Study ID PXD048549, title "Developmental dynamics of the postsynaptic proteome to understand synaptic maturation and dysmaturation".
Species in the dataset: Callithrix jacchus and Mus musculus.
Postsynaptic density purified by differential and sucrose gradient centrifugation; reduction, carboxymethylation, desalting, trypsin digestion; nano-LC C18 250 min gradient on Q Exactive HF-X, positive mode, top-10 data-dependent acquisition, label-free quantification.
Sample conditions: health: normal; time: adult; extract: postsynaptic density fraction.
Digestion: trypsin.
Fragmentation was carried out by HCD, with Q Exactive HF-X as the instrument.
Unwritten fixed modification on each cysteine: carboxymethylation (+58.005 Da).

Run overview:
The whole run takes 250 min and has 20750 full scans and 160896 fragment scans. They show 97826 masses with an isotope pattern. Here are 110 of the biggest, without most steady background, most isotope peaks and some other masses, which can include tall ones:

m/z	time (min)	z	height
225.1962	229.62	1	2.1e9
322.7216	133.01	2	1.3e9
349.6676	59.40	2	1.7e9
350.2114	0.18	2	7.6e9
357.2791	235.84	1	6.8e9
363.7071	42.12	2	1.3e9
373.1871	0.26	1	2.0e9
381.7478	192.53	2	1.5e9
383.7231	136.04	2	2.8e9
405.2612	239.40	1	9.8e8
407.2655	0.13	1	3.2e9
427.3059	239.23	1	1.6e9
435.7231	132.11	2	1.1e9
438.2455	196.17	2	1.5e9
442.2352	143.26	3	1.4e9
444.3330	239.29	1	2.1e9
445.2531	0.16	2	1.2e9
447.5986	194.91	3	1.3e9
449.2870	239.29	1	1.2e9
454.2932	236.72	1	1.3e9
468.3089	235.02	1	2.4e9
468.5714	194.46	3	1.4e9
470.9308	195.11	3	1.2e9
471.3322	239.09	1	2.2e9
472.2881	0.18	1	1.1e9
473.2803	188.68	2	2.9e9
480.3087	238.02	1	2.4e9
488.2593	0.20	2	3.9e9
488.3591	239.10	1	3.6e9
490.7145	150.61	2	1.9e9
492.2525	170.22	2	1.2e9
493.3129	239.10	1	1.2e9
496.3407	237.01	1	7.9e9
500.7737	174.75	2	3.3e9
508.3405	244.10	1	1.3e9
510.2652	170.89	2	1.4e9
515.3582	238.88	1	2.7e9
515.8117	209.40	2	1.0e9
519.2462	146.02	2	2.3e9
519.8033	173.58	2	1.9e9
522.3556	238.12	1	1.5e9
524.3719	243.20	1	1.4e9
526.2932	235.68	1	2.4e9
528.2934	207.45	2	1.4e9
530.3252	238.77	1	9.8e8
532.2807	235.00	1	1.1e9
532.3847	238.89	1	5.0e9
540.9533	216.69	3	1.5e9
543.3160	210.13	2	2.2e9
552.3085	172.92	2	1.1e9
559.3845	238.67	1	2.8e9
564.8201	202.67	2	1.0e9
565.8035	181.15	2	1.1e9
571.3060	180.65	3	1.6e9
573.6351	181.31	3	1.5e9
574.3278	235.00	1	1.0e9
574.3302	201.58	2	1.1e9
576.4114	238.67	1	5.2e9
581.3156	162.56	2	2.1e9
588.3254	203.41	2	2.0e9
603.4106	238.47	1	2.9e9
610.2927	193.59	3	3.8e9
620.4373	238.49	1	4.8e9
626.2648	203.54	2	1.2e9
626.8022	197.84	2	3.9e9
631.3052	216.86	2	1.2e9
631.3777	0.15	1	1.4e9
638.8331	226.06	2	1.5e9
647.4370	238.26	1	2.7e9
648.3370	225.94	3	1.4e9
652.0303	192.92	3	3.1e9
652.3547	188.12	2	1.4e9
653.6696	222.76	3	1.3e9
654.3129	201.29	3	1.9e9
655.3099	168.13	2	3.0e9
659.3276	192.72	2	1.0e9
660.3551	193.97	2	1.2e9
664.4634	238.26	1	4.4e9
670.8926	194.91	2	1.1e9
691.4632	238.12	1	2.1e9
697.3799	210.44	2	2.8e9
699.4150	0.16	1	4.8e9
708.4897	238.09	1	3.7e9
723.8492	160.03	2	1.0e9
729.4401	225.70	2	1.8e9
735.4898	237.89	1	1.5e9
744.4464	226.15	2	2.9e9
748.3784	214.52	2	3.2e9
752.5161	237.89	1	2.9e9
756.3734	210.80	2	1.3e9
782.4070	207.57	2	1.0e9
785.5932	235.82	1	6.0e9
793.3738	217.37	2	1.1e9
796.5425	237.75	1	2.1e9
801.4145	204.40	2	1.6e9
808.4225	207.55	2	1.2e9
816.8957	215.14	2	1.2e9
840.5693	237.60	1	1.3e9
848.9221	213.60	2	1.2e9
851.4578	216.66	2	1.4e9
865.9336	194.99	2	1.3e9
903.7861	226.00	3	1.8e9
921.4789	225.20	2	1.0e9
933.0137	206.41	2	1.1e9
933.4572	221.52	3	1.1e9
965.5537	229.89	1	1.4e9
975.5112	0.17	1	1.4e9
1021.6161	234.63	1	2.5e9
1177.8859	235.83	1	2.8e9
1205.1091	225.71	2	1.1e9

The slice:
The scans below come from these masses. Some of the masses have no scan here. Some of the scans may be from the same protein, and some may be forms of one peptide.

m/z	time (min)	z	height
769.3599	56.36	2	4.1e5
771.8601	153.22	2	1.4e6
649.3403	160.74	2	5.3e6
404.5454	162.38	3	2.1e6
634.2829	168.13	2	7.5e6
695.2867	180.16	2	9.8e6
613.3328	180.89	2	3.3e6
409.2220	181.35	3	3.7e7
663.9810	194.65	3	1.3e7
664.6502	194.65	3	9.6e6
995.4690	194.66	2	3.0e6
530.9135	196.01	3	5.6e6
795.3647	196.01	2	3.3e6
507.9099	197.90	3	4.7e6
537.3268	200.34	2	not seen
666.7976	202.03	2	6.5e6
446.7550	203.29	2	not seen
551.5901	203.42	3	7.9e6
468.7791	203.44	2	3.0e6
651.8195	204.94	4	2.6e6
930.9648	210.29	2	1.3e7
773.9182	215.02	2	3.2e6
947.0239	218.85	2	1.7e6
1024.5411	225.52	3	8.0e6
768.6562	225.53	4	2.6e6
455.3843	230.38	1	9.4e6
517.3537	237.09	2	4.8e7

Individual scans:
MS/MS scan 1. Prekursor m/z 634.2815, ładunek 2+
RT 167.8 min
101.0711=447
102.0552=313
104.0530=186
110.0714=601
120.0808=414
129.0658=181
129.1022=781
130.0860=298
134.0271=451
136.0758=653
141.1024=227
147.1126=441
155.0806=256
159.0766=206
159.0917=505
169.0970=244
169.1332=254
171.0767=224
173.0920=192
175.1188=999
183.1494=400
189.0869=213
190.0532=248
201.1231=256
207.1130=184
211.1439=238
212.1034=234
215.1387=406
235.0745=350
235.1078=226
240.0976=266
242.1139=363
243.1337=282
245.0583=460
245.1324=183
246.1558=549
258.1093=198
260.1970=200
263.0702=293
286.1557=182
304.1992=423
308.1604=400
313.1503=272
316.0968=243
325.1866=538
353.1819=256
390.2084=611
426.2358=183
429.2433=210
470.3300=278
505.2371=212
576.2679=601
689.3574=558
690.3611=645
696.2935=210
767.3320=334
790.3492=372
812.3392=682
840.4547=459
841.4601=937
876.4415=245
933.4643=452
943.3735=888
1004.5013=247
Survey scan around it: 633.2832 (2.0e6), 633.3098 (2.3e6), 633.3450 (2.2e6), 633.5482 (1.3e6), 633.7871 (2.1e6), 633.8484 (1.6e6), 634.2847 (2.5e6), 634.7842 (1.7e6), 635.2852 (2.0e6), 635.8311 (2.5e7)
Putative peptide: NPIMSQCFNR (prob. 90%)
From: Unconventional myosin-Ic (MYO1C, F7DTS4)
Peak annotations: 175.1188 [y1]; 812.3392 [y6]; 943.3735 [y7]; 212.1034 [b2]; 325.1866 [b3]; 308.1604 [b3-NH3]; 101.0711 [immonium Q]; 104.0530 [immonium M]; 120.0808 [immonium F]

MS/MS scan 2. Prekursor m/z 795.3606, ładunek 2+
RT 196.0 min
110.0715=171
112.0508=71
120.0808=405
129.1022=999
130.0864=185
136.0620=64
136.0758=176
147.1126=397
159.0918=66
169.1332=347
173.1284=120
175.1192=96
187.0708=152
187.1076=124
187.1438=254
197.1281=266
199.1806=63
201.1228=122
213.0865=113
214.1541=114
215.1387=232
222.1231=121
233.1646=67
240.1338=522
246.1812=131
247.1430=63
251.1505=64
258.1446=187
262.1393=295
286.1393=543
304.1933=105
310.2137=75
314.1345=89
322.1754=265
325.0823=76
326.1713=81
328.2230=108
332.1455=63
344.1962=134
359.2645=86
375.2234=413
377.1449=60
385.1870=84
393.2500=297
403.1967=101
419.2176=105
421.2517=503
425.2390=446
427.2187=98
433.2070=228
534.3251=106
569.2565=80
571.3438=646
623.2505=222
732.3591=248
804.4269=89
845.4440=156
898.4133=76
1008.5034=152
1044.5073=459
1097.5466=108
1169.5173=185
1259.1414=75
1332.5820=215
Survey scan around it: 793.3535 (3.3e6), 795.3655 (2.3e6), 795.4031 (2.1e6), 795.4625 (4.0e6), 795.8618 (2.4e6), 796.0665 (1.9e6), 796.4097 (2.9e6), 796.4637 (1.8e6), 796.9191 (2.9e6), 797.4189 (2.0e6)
Putative peptide: EKYCYICPDIVK (prob. 90%)
From: Actin related protein 3B (ACTR3B, U3FMY2)
Peak annotations: 147.1126 [y1]; 246.1812 [y2]; 359.2645 [y3]; 571.3438 [y5]; 732.3591 [y6]; 845.4440 [y7]; 1008.5034 [y8]; 1169.5173 [y9]; 1332.5820 [y10]; 258.1446 [b2]; 129.1022 [y1-H2O]; 130.0864 [y1-NH3]; 240.1338 [b2-H2O]; 403.1967 [b3-H2O]; 326.1713 [PDI internal]; 425.2390 [PDIV internal]; 136.0758 [immonium Y]

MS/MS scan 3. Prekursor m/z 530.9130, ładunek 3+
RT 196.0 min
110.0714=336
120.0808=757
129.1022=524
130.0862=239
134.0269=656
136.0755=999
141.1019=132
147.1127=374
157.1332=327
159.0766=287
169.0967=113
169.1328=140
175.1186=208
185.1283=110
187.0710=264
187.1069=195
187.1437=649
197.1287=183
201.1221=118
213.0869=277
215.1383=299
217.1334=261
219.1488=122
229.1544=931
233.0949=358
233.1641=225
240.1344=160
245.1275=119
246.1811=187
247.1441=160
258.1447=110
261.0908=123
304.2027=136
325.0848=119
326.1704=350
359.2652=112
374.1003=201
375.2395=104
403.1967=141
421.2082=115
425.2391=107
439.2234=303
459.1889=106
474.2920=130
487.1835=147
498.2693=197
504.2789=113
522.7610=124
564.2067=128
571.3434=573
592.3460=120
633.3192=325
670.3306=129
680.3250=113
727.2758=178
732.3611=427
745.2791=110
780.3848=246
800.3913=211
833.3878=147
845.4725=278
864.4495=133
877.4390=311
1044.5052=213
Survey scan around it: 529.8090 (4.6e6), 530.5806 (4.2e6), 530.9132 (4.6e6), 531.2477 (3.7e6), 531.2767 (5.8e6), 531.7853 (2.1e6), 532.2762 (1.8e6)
Putative peptide: EKYCYICPDIVK picked at isotope +1 (prob. 99%)
From: Actin related protein 3B (ACTR3B, U3FMY2)
Peak annotations: 147.1127 [y1]; 246.1811 [y2]; 359.2652 [y3]; 474.2920 [y4]; 571.3434 [y5]; 732.3611 [y6]; 258.1447 [b2]; 421.2082 [b3]; 745.2791 [b5]; 129.1022 [y1-H2O]; 130.0862 [y1-NH3]; 229.1544 [y2-NH3]; 240.1344 [b2-H2O]; 403.1967 [b3-H2O]; 564.2067 [b4-H2O]; 727.2758 [b5-H2O]; 326.1704 [PDI internal]; 374.1003 [CPD internal]; 425.2391 [PDIV internal]; 487.1835 [ICPD internal]; 136.0755 [immonium Y]

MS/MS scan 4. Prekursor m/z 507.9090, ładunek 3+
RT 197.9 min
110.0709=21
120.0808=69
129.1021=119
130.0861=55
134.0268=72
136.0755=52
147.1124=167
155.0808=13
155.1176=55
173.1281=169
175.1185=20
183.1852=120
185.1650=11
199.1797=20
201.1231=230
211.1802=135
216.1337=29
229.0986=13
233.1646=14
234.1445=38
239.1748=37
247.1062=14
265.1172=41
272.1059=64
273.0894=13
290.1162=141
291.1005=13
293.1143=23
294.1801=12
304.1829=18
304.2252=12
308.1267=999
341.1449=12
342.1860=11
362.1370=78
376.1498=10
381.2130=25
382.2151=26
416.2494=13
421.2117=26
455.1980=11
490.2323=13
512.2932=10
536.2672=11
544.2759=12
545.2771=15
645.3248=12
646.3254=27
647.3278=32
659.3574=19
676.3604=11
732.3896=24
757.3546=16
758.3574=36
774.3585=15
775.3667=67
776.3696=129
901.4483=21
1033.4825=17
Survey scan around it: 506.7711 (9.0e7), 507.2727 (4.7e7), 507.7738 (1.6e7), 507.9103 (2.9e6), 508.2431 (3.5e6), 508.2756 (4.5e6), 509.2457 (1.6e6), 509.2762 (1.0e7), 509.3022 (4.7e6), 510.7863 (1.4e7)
Putative peptide: EYVPGGEMFSHLR (prob. 55%)
From: cAMP-dependent protein kinase (PRKACB, F7I3D0), if the peptide is right
Peak annotations: 175.1185 [y1]; 512.2932 [y4]; 659.3574 [y5]; 1033.4825 [y9]; 293.1143 [b2]; 901.4483 [y7-H2O]; 265.1172 [a2]; 110.0709 [immonium H]; 120.0808 [immonium F]; 136.0755 [immonium Y]

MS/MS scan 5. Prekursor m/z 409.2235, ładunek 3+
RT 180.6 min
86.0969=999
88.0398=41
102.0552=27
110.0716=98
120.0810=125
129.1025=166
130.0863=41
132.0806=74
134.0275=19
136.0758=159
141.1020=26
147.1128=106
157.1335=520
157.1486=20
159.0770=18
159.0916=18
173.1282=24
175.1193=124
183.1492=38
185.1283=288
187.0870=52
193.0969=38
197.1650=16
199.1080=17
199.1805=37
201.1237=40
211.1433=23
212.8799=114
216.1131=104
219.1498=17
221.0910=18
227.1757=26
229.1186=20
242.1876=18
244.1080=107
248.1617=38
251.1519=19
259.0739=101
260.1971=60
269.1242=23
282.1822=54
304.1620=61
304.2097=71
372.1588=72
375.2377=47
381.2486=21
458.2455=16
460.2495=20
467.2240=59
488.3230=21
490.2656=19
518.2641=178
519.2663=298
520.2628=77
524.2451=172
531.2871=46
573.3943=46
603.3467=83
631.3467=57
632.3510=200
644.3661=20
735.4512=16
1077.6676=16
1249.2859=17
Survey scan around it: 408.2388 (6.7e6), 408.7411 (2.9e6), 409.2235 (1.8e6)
Putative peptide: KFVIDVGYER (prob. 99%)
From: Actin related protein 3B (ACTR3B, U3FMY2)
Peak annotations: 175.1193 [y1]; 304.1620 [y2]; 467.2240 [y3]; 524.2451 [y4]; 375.2377 [b3]; 488.3230 [b4]; 603.3467 [b5]; 86.0969 [immonium L/I]; 88.0398 [immonium D]; 102.0552 [immonium E]; 120.0810 [immonium F]; 136.0758 [immonium Y]

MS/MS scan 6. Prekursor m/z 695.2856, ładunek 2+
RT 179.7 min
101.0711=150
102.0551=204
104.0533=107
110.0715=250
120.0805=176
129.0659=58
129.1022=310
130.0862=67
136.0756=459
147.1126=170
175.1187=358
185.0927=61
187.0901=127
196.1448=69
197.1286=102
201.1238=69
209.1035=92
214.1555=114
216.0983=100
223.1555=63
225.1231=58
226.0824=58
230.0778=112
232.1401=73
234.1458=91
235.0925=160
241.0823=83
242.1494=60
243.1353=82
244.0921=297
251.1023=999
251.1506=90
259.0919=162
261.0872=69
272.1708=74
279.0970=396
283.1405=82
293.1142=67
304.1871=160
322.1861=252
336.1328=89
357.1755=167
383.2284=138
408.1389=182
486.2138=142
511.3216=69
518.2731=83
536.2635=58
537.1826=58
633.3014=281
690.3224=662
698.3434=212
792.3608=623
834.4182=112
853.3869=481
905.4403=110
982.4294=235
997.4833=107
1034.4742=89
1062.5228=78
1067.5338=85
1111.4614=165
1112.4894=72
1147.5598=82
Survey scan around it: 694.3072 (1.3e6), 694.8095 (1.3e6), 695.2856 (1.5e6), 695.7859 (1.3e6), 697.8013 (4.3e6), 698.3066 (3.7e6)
Putative peptide: DYEEYGPSICR (prob. 99%)
From: Actin related protein 3B (ACTR3B, U3FMY2)
Peak annotations: 175.1187 [y1]; 336.1328 [y2]; 633.3014 [y5]; 690.3224 [y6]; 853.3869 [y7]; 982.4294 [y8]; 1111.4614 [y9]; 279.0970 [b2]; 408.1389 [b3]; 537.1826 [b4]; 261.0872 [b2-H2O]; 251.1023 [a2]; 185.0927 [PS internal]; 201.1238 [SI internal]; 241.0823 [EE-H2O internal]; 259.0919 [EE internal]; 293.1142 [YE internal]; 102.0551 [immonium E]; 136.0756 [immonium Y]

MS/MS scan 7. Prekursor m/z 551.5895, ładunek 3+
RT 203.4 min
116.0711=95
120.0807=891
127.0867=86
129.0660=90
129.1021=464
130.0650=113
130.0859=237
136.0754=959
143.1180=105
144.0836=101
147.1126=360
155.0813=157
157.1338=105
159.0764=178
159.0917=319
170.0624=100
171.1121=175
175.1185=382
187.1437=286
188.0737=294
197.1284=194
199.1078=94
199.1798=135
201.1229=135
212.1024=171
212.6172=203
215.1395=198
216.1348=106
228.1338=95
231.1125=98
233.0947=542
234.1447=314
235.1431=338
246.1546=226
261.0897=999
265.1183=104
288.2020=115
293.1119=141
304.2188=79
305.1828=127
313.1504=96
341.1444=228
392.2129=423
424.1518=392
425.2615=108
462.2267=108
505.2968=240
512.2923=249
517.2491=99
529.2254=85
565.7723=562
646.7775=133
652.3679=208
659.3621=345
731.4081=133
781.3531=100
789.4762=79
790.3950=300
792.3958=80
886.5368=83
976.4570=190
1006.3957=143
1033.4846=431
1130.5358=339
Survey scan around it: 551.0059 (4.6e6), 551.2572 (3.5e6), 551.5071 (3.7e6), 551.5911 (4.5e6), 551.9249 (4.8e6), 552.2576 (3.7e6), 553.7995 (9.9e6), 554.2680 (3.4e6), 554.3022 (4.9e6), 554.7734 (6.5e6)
Putative peptide: MEYVPGGEMFSHLR (prob. 99%)
From: cAMP-dependent protein kinase (PRKACB, F7I3D0)
Peak annotations: 175.1185 [y1]; 288.2020 [y2]; 425.2615 [y3]; 512.2923 [y4]; 659.3621 [y5]; 790.3950 [y6]; 976.4570 [y8]; 1033.4846 [y9]; 517.2491 [y9++]; 1130.5358 [y10]; 565.7723 [y10++]; 261.0897 [b2]; 424.1518 [b3]; 233.0947 [a2]; 127.0867 [PG-CO internal]; 155.0813 [PG internal]; 197.1284 [VP internal]; 212.1024 [PGG internal]; 265.1183 [EY-CO internal]; 293.1119 [EY internal]; 341.1444 [PGGE internal]; 120.0807 [immonium F]; 136.0754 [immonium Y]

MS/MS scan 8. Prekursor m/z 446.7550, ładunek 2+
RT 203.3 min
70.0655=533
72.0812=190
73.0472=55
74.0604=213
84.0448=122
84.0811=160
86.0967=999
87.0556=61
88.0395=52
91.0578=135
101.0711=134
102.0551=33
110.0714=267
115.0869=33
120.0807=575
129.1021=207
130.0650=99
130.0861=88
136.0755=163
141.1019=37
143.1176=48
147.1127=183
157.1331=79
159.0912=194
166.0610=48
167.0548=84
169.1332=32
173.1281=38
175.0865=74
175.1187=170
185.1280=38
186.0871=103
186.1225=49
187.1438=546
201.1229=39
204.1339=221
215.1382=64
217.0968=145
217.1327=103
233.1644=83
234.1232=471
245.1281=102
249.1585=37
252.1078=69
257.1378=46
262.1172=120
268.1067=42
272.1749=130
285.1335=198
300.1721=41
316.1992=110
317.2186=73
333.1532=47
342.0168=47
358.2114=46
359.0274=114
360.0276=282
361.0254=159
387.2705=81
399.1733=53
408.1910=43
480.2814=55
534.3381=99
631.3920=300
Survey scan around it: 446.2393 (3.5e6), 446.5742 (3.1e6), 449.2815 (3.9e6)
Putative peptide: NFPFLVR (prob. 40%)
From: cAMP-dependent protein kinase (PRKACB, F7I3D0), if the peptide is right
Peak annotations: 175.1187 [y1]; 387.2705 [y3]; 534.3381 [y4]; 631.3920 [y5]; 316.1992 [y5++]; 262.1172 [b2]; 87.0556 [a1]; 234.1232 [a2]; 217.1327 [FP-CO internal]; 245.1281 [FP internal]; 358.2114 [PFL internal]; 70.0655 [immonium P]; 72.0812 [immonium V]; 86.0967 [immonium L/I]; 120.0807 [immonium F]

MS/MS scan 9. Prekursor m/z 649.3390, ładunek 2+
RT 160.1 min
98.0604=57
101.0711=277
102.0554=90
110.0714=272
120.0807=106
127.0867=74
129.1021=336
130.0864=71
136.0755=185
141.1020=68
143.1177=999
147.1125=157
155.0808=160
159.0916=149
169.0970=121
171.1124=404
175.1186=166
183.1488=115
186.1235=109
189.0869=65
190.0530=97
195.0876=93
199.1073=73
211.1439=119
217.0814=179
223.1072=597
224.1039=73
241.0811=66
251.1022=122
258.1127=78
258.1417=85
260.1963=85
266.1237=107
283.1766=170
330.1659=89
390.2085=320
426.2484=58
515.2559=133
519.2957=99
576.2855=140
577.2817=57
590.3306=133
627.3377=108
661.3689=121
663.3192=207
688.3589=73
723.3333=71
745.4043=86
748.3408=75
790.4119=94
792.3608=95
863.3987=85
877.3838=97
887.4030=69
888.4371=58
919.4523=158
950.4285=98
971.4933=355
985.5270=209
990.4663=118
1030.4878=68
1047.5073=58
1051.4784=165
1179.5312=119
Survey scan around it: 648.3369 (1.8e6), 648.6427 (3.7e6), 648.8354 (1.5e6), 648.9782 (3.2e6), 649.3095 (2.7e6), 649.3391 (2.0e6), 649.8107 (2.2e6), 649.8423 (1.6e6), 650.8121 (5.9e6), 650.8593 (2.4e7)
Putative peptide: GSPAPTVLAEEAR (prob. 90%)
From: NADH dehydrogenase [ubiquinone] flavoprotein 3, mitochondrial isoform a (NDUFV3, U3E4H3)
Peak annotations: 175.1186 [y1]; 688.3589 [y6]; 985.5270 [y9]; 224.1039 [b3-H2O]; 102.0554 [immonium E]

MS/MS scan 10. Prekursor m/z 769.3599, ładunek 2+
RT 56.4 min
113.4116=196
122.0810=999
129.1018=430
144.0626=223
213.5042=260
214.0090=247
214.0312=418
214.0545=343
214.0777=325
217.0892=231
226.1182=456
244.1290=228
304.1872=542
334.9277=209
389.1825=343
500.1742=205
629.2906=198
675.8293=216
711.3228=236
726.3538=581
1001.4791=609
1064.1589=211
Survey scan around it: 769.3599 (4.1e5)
Putative peptide: none found

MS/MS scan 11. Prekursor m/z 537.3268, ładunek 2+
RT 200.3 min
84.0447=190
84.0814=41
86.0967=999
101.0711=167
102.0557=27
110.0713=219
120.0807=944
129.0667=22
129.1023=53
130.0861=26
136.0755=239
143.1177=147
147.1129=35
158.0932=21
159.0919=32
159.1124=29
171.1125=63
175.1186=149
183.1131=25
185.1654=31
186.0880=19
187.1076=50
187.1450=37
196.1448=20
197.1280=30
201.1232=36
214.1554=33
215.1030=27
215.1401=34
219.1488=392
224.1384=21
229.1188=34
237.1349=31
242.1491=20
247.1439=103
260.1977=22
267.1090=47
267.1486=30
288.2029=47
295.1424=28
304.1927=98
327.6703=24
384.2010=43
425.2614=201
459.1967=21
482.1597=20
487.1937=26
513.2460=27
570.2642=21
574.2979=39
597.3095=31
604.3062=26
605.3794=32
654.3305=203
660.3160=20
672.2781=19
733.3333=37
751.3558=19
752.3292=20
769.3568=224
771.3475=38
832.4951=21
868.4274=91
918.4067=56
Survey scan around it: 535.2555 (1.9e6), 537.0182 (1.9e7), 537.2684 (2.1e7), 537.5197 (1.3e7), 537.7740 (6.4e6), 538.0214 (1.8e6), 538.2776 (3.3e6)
Putative peptide: no reliable match
A peptide near this m/z would explain some peaks: VFFVHEGYQGLVDGGDHIR [z=4] - 175.1186 [y1]; 247.1439 [b2]; 288.2029 [y2]; 425.2614 [y3]; 597.3095 [y5]; 654.3305 [y6]; 769.3568 [y7]; 868.4274 [y8]

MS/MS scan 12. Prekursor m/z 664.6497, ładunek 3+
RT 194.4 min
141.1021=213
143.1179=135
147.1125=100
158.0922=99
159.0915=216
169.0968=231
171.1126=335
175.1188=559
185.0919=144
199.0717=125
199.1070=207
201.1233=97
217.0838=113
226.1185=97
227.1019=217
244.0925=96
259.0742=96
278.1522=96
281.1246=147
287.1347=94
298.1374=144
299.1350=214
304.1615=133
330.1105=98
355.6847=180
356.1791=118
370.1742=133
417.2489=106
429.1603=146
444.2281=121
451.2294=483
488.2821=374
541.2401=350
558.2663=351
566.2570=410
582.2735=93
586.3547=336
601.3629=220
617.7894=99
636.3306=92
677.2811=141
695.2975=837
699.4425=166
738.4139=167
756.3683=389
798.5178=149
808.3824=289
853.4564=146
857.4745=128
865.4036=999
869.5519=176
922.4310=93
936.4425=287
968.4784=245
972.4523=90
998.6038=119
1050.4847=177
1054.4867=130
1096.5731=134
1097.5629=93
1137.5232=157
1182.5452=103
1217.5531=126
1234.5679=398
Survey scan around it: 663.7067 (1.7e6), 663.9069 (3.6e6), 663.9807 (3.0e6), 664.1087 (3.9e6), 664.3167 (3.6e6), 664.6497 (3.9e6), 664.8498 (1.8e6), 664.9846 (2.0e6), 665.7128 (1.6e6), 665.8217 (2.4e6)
Putative peptide: KWENPTPSNAGLEDFER picked at isotope +2 (prob. 99%)
From: cAMP-dependent protein kinase (PRKACB, F7I3D0)
Peak annotations: 175.1188 [y1]; 304.1615 [y2]; 451.2294 [y3]; 226.1185 [y3++]; 566.2570 [y4]; 695.2975 [y5]; 808.3824 [y6]; 865.4036 [y7]; 936.4425 [y8]; 1050.4847 [y9]; 1137.5232 [y10]; 1234.5679 [y11]; 617.7894 [y11++]; 158.0922 [b2++]; 444.2281 [b3]; 558.2663 [b4]; 756.3683 [b6]; 1054.4867 [b9]; 1182.5452 [b11]; 287.1347 [y2-NH3]; 1217.5531 [y11-NH3]; 541.2401 [b4-NH3]; 370.1742 [b6-NH3++]; 143.1179 [GL-CO internal]; 171.1126 [GL internal]; 185.0919 [PS internal]; 199.1070 [PT internal]; 244.0925 [EN internal]; 281.1246 [PSN-H2O internal]; 299.1350 [PSN internal]; 159.0915 [immonium W]

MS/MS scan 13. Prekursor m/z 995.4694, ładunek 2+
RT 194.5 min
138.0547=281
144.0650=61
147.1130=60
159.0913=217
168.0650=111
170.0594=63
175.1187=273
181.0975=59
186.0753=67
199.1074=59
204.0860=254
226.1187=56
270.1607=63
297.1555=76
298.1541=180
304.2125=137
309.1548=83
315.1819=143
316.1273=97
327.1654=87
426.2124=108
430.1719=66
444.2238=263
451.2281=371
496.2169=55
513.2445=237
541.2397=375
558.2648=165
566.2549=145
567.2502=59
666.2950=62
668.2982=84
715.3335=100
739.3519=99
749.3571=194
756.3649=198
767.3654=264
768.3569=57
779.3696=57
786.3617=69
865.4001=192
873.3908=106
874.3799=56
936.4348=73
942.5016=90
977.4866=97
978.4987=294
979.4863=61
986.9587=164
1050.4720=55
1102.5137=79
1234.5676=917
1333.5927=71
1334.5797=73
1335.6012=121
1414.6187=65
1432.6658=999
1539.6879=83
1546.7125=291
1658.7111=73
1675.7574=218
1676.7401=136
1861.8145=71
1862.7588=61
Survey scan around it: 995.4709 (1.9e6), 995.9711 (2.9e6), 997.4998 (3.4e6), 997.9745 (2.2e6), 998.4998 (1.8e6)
Putative peptide: KWENPTPSNAGLEDFER (prob. 99%)
From: cAMP-dependent protein kinase (PRKACB, F7I3D0)
Peak annotations: 175.1187 [y1]; 451.2281 [y3]; 566.2549 [y4]; 865.4001 [y7]; 936.4348 [y8]; 1050.4720 [y9]; 1234.5676 [y11]; 1335.6012 [y12]; 1432.6658 [y13]; 1546.7125 [y14]; 1675.7574 [y15]; 1861.8145 [y16]; 315.1819 [b2]; 444.2238 [b3]; 558.2648 [b4]; 756.3649 [b6]; 1539.6879 [b14]; 1658.7111 [y15-NH3]; 298.1541 [b2-NH3]; 426.2124 [b3-H2O]; 541.2397 [b4-NH3]; 739.3519 [b6-NH3]; 986.9587 [precursor-NH3++]; 181.0975 [PT-H2O internal]; 199.1074 [PT internal]; 316.1273 [WE internal]; 430.1719 [WEN internal]; 159.0913 [immonium W]

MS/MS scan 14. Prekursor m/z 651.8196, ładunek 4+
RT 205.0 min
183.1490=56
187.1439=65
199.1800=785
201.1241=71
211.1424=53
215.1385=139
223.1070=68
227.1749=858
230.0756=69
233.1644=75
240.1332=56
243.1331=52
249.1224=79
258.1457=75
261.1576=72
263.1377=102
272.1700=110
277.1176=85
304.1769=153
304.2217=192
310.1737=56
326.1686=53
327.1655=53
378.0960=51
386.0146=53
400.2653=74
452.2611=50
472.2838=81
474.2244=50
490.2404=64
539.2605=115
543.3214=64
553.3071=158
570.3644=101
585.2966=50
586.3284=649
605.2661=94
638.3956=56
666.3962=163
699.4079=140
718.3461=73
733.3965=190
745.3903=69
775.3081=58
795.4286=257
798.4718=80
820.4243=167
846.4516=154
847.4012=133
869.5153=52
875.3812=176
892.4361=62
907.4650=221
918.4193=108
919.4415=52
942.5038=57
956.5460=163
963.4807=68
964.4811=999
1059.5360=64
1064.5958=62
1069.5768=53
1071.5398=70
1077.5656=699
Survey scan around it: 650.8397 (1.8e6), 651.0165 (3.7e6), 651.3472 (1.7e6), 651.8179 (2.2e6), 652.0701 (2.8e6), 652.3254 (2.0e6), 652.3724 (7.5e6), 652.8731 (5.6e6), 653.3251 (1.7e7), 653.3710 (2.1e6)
Putative peptide: ERPGLIEFEECDTASAVEGIKPR (prob. 99%)
From: F-BAR domain only protein 2 (FCHO2, A0A8J8YMQ5)
Peak annotations: 272.1700 [y2]; 400.2653 [y3]; 570.3644 [y5]; 699.4079 [y6]; 798.4718 [y7]; 869.5153 [y8]; 956.5460 [y9]; 553.3071 [b5]; 666.3962 [b6]; 795.4286 [b7]; 942.5038 [b8]; 1071.5398 [b9]; 638.3956 [a6]
Further peaks fit a co-eluting peptide: ILIGSSFPLSGGR [z=2] - 227.1749 [b2]; 586.3284 [y6]; 733.3965 [y7]; 820.4243 [y8]; 964.4811 [y10]; 1077.5656 [y11]

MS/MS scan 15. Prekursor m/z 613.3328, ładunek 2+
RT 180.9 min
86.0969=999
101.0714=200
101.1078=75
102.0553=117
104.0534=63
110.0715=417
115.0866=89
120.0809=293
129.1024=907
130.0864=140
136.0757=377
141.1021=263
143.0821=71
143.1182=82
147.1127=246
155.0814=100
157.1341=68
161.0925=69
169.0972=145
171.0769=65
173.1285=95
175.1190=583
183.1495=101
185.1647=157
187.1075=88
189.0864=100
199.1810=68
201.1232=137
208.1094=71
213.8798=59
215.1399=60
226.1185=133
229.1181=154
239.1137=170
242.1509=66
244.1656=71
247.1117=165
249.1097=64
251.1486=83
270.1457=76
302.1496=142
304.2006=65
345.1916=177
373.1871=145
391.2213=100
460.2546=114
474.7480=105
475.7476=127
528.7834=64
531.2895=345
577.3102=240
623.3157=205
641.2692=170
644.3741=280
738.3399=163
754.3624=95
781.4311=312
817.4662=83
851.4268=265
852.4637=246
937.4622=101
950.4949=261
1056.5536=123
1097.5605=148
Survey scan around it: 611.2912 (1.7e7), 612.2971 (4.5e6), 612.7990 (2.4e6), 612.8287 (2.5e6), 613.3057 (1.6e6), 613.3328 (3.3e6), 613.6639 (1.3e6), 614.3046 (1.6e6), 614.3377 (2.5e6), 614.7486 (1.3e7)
Putative peptide: KFVIDVGYER (prob. 98%)
From: Actin related protein 3B (ACTR3B, U3FMY2)
Peak annotations: 175.1190 [y1]; 623.3157 [y5]; 738.3399 [y6]; 851.4268 [y7]; 950.4949 [y8]; 475.7476 [y8++]; 1097.5605 [y9]; 101.1078 [a1]; 86.0969 [immonium L/I]; 102.0553 [immonium E]; 120.0809 [immonium F]; 136.0757 [immonium Y]
Further peaks fit a co-eluting peptide: APGFAHLAGLDR [z=2] - 169.0972 [b2]; 226.1185 [b3]; 373.1871 [b4]; 460.2546 [y4]; 531.2895 [y5]; 644.3741 [y6]; 781.4311 [y7]; 852.4637 [y8]; 1056.5536 [y10]

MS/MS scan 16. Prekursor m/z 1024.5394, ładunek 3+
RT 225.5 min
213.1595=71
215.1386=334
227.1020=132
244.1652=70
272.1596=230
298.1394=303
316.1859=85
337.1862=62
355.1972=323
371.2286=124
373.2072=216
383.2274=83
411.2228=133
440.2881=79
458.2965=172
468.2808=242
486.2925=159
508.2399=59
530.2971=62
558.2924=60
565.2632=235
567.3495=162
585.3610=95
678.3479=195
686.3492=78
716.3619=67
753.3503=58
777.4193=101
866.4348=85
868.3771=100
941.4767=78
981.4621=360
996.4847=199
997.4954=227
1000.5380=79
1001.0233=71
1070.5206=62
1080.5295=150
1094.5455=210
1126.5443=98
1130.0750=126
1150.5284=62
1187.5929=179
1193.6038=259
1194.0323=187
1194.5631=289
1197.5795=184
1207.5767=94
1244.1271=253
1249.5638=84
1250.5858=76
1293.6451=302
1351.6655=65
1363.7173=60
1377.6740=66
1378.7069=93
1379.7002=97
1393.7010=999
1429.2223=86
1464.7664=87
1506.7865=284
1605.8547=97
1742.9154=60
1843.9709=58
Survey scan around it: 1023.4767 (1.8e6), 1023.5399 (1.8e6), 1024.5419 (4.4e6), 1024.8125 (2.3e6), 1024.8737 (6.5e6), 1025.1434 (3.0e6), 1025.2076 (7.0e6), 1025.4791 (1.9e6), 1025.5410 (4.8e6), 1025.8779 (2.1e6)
Putative peptide: TLTGIVIDSGDGVTHVIPVAEGYVIGSCIK (prob. 99%)
From: Actin related protein 3B (ACTR3B, U3FMY2)
Peak annotations: 508.2399 [y4]; 565.2632 [y5]; 678.3479 [y6]; 777.4193 [y7]; 997.4954 [y9]; 1126.5443 [y10]; 1197.5795 [y11]; 1393.7010 [y13]; 1506.7865 [y14]; 1605.8547 [y15]; 1742.9154 [y16]; 1843.9709 [y17]; 1000.5380 [y19++]; 1130.0750 [y22++]; 1187.5929 [y23++]; 1244.1271 [y24++]; 1293.6451 [y25++]; 1378.7069 [y27++]; 1429.2223 [y28++]; 215.1386 [b2]; 316.1859 [b3]; 373.2072 [b4]; 486.2925 [b5]; 585.3610 [b6]; 355.1972 [b4-H2O]; 468.2808 [b5-H2O]; 567.3495 [b6-H2O]; 458.2965 [a5]; 213.1595 [IV internal]; 272.1596 [LTG internal]; 371.2286 [TGIV internal]

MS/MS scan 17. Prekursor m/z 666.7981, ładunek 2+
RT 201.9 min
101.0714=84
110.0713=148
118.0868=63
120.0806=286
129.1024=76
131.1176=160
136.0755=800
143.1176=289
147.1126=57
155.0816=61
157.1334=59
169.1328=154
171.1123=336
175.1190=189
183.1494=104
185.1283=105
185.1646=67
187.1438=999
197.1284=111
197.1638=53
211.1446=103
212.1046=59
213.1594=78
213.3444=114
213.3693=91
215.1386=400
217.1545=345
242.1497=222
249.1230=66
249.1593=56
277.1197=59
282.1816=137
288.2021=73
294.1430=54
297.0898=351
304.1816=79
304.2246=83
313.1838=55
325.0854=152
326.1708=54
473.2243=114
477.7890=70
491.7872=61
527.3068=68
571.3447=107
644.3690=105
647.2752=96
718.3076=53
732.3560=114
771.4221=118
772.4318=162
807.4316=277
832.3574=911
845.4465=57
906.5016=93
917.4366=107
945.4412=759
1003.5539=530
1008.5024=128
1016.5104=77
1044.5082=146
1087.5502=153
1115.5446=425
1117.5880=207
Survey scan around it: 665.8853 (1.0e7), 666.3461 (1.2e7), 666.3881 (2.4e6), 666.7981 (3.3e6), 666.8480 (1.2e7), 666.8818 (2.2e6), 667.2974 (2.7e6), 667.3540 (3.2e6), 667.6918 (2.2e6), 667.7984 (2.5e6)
Against scan 2, this peptide measures about 257.12 Da lighter. Shared peaks include scan 2's y1, y5, y6, y7 and y8.
Putative peptide: YCYICPDIVK (prob. 99%)
From: Actin related protein 3B (ACTR3B, U3FMY2)
Peak annotations: 147.1126 [y1]; 571.3447 [y5]; 732.3560 [y6]; 845.4465 [y7]; 1008.5024 [y8]; 325.0854 [b2]; 129.1024 [y1-H2O]; 297.0898 [a2]; 136.0755 [immonium Y]
Further peaks fit a co-eluting peptide: TLNPVYNEILR [z=2] - 175.1190 [y1]; 215.1386 [b2]; 288.2021 [y2]; 644.3690 [y5]; 807.4316 [y6]; 906.5016 [y7]; 1003.5539 [y8]

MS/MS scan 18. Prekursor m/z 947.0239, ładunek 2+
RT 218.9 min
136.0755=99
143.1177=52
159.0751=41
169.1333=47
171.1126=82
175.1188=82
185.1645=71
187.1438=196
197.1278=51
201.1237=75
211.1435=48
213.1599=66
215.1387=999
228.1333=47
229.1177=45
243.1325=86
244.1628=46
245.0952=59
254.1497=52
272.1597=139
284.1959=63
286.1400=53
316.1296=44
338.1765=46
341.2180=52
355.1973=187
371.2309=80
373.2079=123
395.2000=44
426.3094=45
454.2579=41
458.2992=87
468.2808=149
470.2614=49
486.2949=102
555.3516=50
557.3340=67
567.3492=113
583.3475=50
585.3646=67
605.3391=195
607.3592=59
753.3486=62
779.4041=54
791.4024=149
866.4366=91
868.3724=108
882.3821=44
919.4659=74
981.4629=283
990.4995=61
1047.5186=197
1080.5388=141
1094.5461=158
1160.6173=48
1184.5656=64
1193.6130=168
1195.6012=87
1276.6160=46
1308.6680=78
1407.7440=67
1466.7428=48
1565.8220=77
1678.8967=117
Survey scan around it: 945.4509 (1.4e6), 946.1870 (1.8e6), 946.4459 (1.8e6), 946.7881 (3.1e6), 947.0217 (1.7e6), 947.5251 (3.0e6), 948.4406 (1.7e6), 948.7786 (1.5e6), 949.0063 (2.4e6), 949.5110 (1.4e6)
Compared with scan 16, the neutral mass is about 1178.56 Da lighter. The peaks in common include scan 16's b2, b4, b5 and b6.
Putative peptide: TLTGIVIDSGDGVTHVIPV (prob. 85%)
From: Actin related protein 3B (ACTR3B, U3FMY2)
Peak annotations: 1195.6012 [y12]; 1308.6680 [y13]; 1407.7440 [y14]; 215.1387 [b2]; 373.2079 [b4]; 486.2949 [b5]; 585.3646 [b6]; 1466.7428 [b15]; 1565.8220 [b16]; 1678.8967 [b17]; 197.1278 [b2-H2O]; 355.1973 [b4-H2O]; 468.2808 [b5-H2O]; 567.3492 [b6-H2O]; 187.1438 [a2]; 458.2992 [a5]; 254.1497 [LTG-H2O internal]; 272.1597 [LTG internal]; 371.2309 [TGIV internal]; 395.2000 [GVTH internal]

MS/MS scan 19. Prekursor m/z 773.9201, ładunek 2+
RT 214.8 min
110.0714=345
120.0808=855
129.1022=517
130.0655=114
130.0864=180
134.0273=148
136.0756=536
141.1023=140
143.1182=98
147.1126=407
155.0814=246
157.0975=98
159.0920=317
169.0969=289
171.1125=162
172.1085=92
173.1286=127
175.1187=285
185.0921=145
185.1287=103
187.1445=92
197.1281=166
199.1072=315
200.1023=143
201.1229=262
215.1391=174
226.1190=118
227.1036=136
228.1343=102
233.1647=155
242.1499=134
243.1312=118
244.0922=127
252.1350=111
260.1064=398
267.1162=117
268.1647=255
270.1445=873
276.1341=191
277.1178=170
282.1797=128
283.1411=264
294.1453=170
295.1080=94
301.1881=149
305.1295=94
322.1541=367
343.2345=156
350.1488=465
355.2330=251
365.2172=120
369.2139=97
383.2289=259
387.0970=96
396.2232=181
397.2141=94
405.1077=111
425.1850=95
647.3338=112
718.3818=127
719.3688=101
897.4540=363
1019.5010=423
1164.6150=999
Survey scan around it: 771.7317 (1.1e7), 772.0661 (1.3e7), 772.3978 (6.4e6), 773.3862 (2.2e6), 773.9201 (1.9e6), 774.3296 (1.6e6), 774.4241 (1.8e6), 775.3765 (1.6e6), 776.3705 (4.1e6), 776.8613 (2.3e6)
Putative peptide: TPALPGLPENPWVR (prob. 65%)
From: Plexin-B1 (PLXNB1, A0A8I4A080), if the peptide is right
Peak annotations: 175.1187 [y1]; 897.4540 [y7]; 1164.6150 [y10]; 199.1072 [b2]; 270.1445 [b3]; 383.2289 [b4]; 252.1350 [b3-H2O]; 365.2172 [b4-H2O]; 171.1125 [a2]; 242.1499 [a3]; 355.2330 [a4]; 268.1647 [LPG internal]; 282.1797 [PAL internal]; 159.0920 [immonium W]

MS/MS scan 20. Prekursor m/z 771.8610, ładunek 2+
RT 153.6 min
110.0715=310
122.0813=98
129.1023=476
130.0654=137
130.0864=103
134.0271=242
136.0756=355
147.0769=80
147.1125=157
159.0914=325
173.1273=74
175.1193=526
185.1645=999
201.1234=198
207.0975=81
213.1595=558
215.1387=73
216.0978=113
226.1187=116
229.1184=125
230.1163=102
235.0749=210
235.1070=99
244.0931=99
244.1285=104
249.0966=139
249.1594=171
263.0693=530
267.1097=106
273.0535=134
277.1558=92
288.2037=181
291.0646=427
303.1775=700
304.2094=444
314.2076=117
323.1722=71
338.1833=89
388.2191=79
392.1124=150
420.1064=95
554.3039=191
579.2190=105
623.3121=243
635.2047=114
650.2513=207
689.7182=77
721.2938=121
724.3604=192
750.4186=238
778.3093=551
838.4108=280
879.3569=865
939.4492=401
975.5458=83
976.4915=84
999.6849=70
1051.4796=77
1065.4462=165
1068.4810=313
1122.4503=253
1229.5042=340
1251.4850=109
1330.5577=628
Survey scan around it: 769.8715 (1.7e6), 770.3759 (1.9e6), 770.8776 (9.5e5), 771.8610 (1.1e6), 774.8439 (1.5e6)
Putative peptide: IVTCETNTGEVYR (prob. 99%)
From: Small nuclear ribonucleoprotein Sm D3 (Snrpd3, P62320, Mus musculus)
Peak annotations: 175.1193 [y1]; 338.1833 [y2]; 623.3121 [y5]; 724.3604 [y6]; 838.4108 [y7]; 939.4492 [y8]; 1068.4810 [y9]; 1229.5042 [y10]; 1330.5577 [y11]; 213.1595 [b2]; 314.2076 [b3]; 1051.4796 [y9-NH3]; 185.1645 [a2]; 392.1124 [TCE internal]; 136.0756 [immonium Y]

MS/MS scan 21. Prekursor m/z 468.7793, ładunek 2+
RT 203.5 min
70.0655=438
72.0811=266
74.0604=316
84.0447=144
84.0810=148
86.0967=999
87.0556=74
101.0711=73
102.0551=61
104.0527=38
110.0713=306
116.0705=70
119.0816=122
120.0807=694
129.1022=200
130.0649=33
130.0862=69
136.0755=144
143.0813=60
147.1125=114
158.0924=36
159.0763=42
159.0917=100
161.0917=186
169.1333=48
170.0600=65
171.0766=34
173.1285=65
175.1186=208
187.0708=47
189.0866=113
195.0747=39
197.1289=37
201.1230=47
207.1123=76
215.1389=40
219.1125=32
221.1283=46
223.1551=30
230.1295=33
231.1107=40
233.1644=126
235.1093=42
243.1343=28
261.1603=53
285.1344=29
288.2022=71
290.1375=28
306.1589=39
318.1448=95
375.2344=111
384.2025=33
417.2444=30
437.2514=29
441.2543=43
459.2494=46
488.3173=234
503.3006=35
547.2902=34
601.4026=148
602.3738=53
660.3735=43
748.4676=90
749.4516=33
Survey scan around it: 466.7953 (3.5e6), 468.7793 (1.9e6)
Putative peptide: TSFLLSLR (prob. 99%)
From: Unconventional myosin-Ic (MYO1C, F7DTS4)
Peak annotations: 175.1186 [y1]; 288.2022 [y2]; 375.2344 [y3]; 488.3173 [y4]; 601.4026 [y5]; 748.4676 [y6]; 189.0866 [b2]; 158.0924 [y1-NH3]; 171.0766 [b2-H2O]; 318.1448 [b3-H2O]; 74.0604 [a1]; 161.0917 [a2]; 173.1285 [LS-CO internal]; 201.1230 [LS internal]; 207.1123 [SF-CO internal]; 233.1644 [FL-CO internal]; 235.1093 [SF internal]; 261.1603 [FL internal]; 86.0967 [immonium L/I]; 120.0807 [immonium F]

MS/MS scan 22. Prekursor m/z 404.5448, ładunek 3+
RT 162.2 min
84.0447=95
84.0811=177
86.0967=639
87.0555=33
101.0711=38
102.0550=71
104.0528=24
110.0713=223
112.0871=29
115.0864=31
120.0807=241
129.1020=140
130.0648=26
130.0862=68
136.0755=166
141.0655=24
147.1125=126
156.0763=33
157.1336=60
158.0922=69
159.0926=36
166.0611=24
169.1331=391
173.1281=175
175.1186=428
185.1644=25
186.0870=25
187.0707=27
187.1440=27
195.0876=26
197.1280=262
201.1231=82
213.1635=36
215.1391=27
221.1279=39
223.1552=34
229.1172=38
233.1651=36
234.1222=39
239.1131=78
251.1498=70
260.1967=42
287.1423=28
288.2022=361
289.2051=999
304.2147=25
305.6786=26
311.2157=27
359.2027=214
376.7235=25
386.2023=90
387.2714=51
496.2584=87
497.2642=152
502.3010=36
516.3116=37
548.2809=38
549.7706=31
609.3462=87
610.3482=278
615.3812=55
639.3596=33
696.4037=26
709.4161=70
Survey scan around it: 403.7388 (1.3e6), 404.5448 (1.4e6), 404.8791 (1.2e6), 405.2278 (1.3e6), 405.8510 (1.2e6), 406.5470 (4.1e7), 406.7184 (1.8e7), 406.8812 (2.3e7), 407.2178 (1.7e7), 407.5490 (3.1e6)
Putative peptide: LANCHLDLVR (prob. 99%)
From: F-BAR domain only protein 2 (FCHO2, A0A8J8YMQ5)
Peak annotations: 175.1186 [y1]; 387.2714 [y3]; 502.3010 [y4]; 615.3812 [y5]; 376.7235 [y6++]; 549.7706 [y9++]; 158.0922 [y1-NH3]; 157.1336 [a2]; 86.0967 [immonium L/I]; 87.0555 [immonium N]; 110.0713 [immonium H]; 112.0871 [immonium R-NH3]

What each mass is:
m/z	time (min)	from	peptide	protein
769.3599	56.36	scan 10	unassigned	-
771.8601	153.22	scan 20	IVTCETNTGEVYR	Snrpd3
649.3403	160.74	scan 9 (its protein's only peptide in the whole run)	GSPAPTVLAEEAR	NDUFV3 (rests on one peptide)
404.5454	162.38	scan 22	LANCHLDLVR	FCHO2
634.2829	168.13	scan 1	NPIMSQCFNR	MYO1C
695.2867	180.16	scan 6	DYEEYGPSICR	ACTR3B
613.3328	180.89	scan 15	KFVIDVGYER	ACTR3B
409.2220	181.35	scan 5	KFVIDVGYER	ACTR3B
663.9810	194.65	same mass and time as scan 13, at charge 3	KWENPTPSNAGLEDFER	PRKACB
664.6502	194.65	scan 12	KWENPTPSNAGLEDFER picked at isotope +2	PRKACB
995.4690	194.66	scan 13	KWENPTPSNAGLEDFER	PRKACB
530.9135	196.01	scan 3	EKYCYICPDIVK picked at isotope +1	ACTR3B
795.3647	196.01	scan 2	EKYCYICPDIVK	ACTR3B
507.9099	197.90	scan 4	EYVPGGEMFSHLR (uncertain)	PRKACB, if the peptide is right
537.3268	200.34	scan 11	unassigned	-
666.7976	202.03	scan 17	YCYICPDIVK	ACTR3B
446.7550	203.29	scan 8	NFPFLVR (only a guess)	PRKACB, if the peptide is right
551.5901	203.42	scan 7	MEYVPGGEMFSHLR	PRKACB
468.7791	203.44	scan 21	TSFLLSLR	MYO1C
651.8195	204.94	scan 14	ERPGLIEFEECDTASAVEGIKPR	FCHO2
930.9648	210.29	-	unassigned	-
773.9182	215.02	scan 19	TPALPGLPENPWVR (uncertain)	PLXNB1, if the peptide is right
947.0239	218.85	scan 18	TLTGIVIDSGDGVTHVIPV	ACTR3B
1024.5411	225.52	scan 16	TLTGIVIDSGDGVTHVIPVAEGYVIGSCIK	ACTR3B
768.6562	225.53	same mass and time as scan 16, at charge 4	TLTGIVIDSGDGVTHVIPVAEGYVIGSCIK	ACTR3B
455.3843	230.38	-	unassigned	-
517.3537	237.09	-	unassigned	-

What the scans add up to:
- Scans 1 and 21: 2 peptides of Unconventional myosin-Ic (MYO1C, F7DTS4). These scans cover residues 579-588 and 814-821 of its 1064 residues.
- Scans 2, 3, 5, 6, 15, 16, 17 and 18: 6 peptides of Actin related protein 3B (ACTR3B, U3FMY2). These scans cover residues 162-191, 229-240, 266-275 and 399-409 of its 418 residues.
- Scans 7, 12 and 13: 2 peptides of cAMP-dependent protein kinase (PRKACB, F7I3D0). These scans cover residues 93-109 and 184-197 of its 414 residues. Scans 4 and 8 may belong here too.
- Scans 14 and 22: 2 peptides of F-BAR domain only protein 2 (FCHO2, A0A8J8YMQ5). These scans cover residues 83-92 and 263-285 of its 830 residues.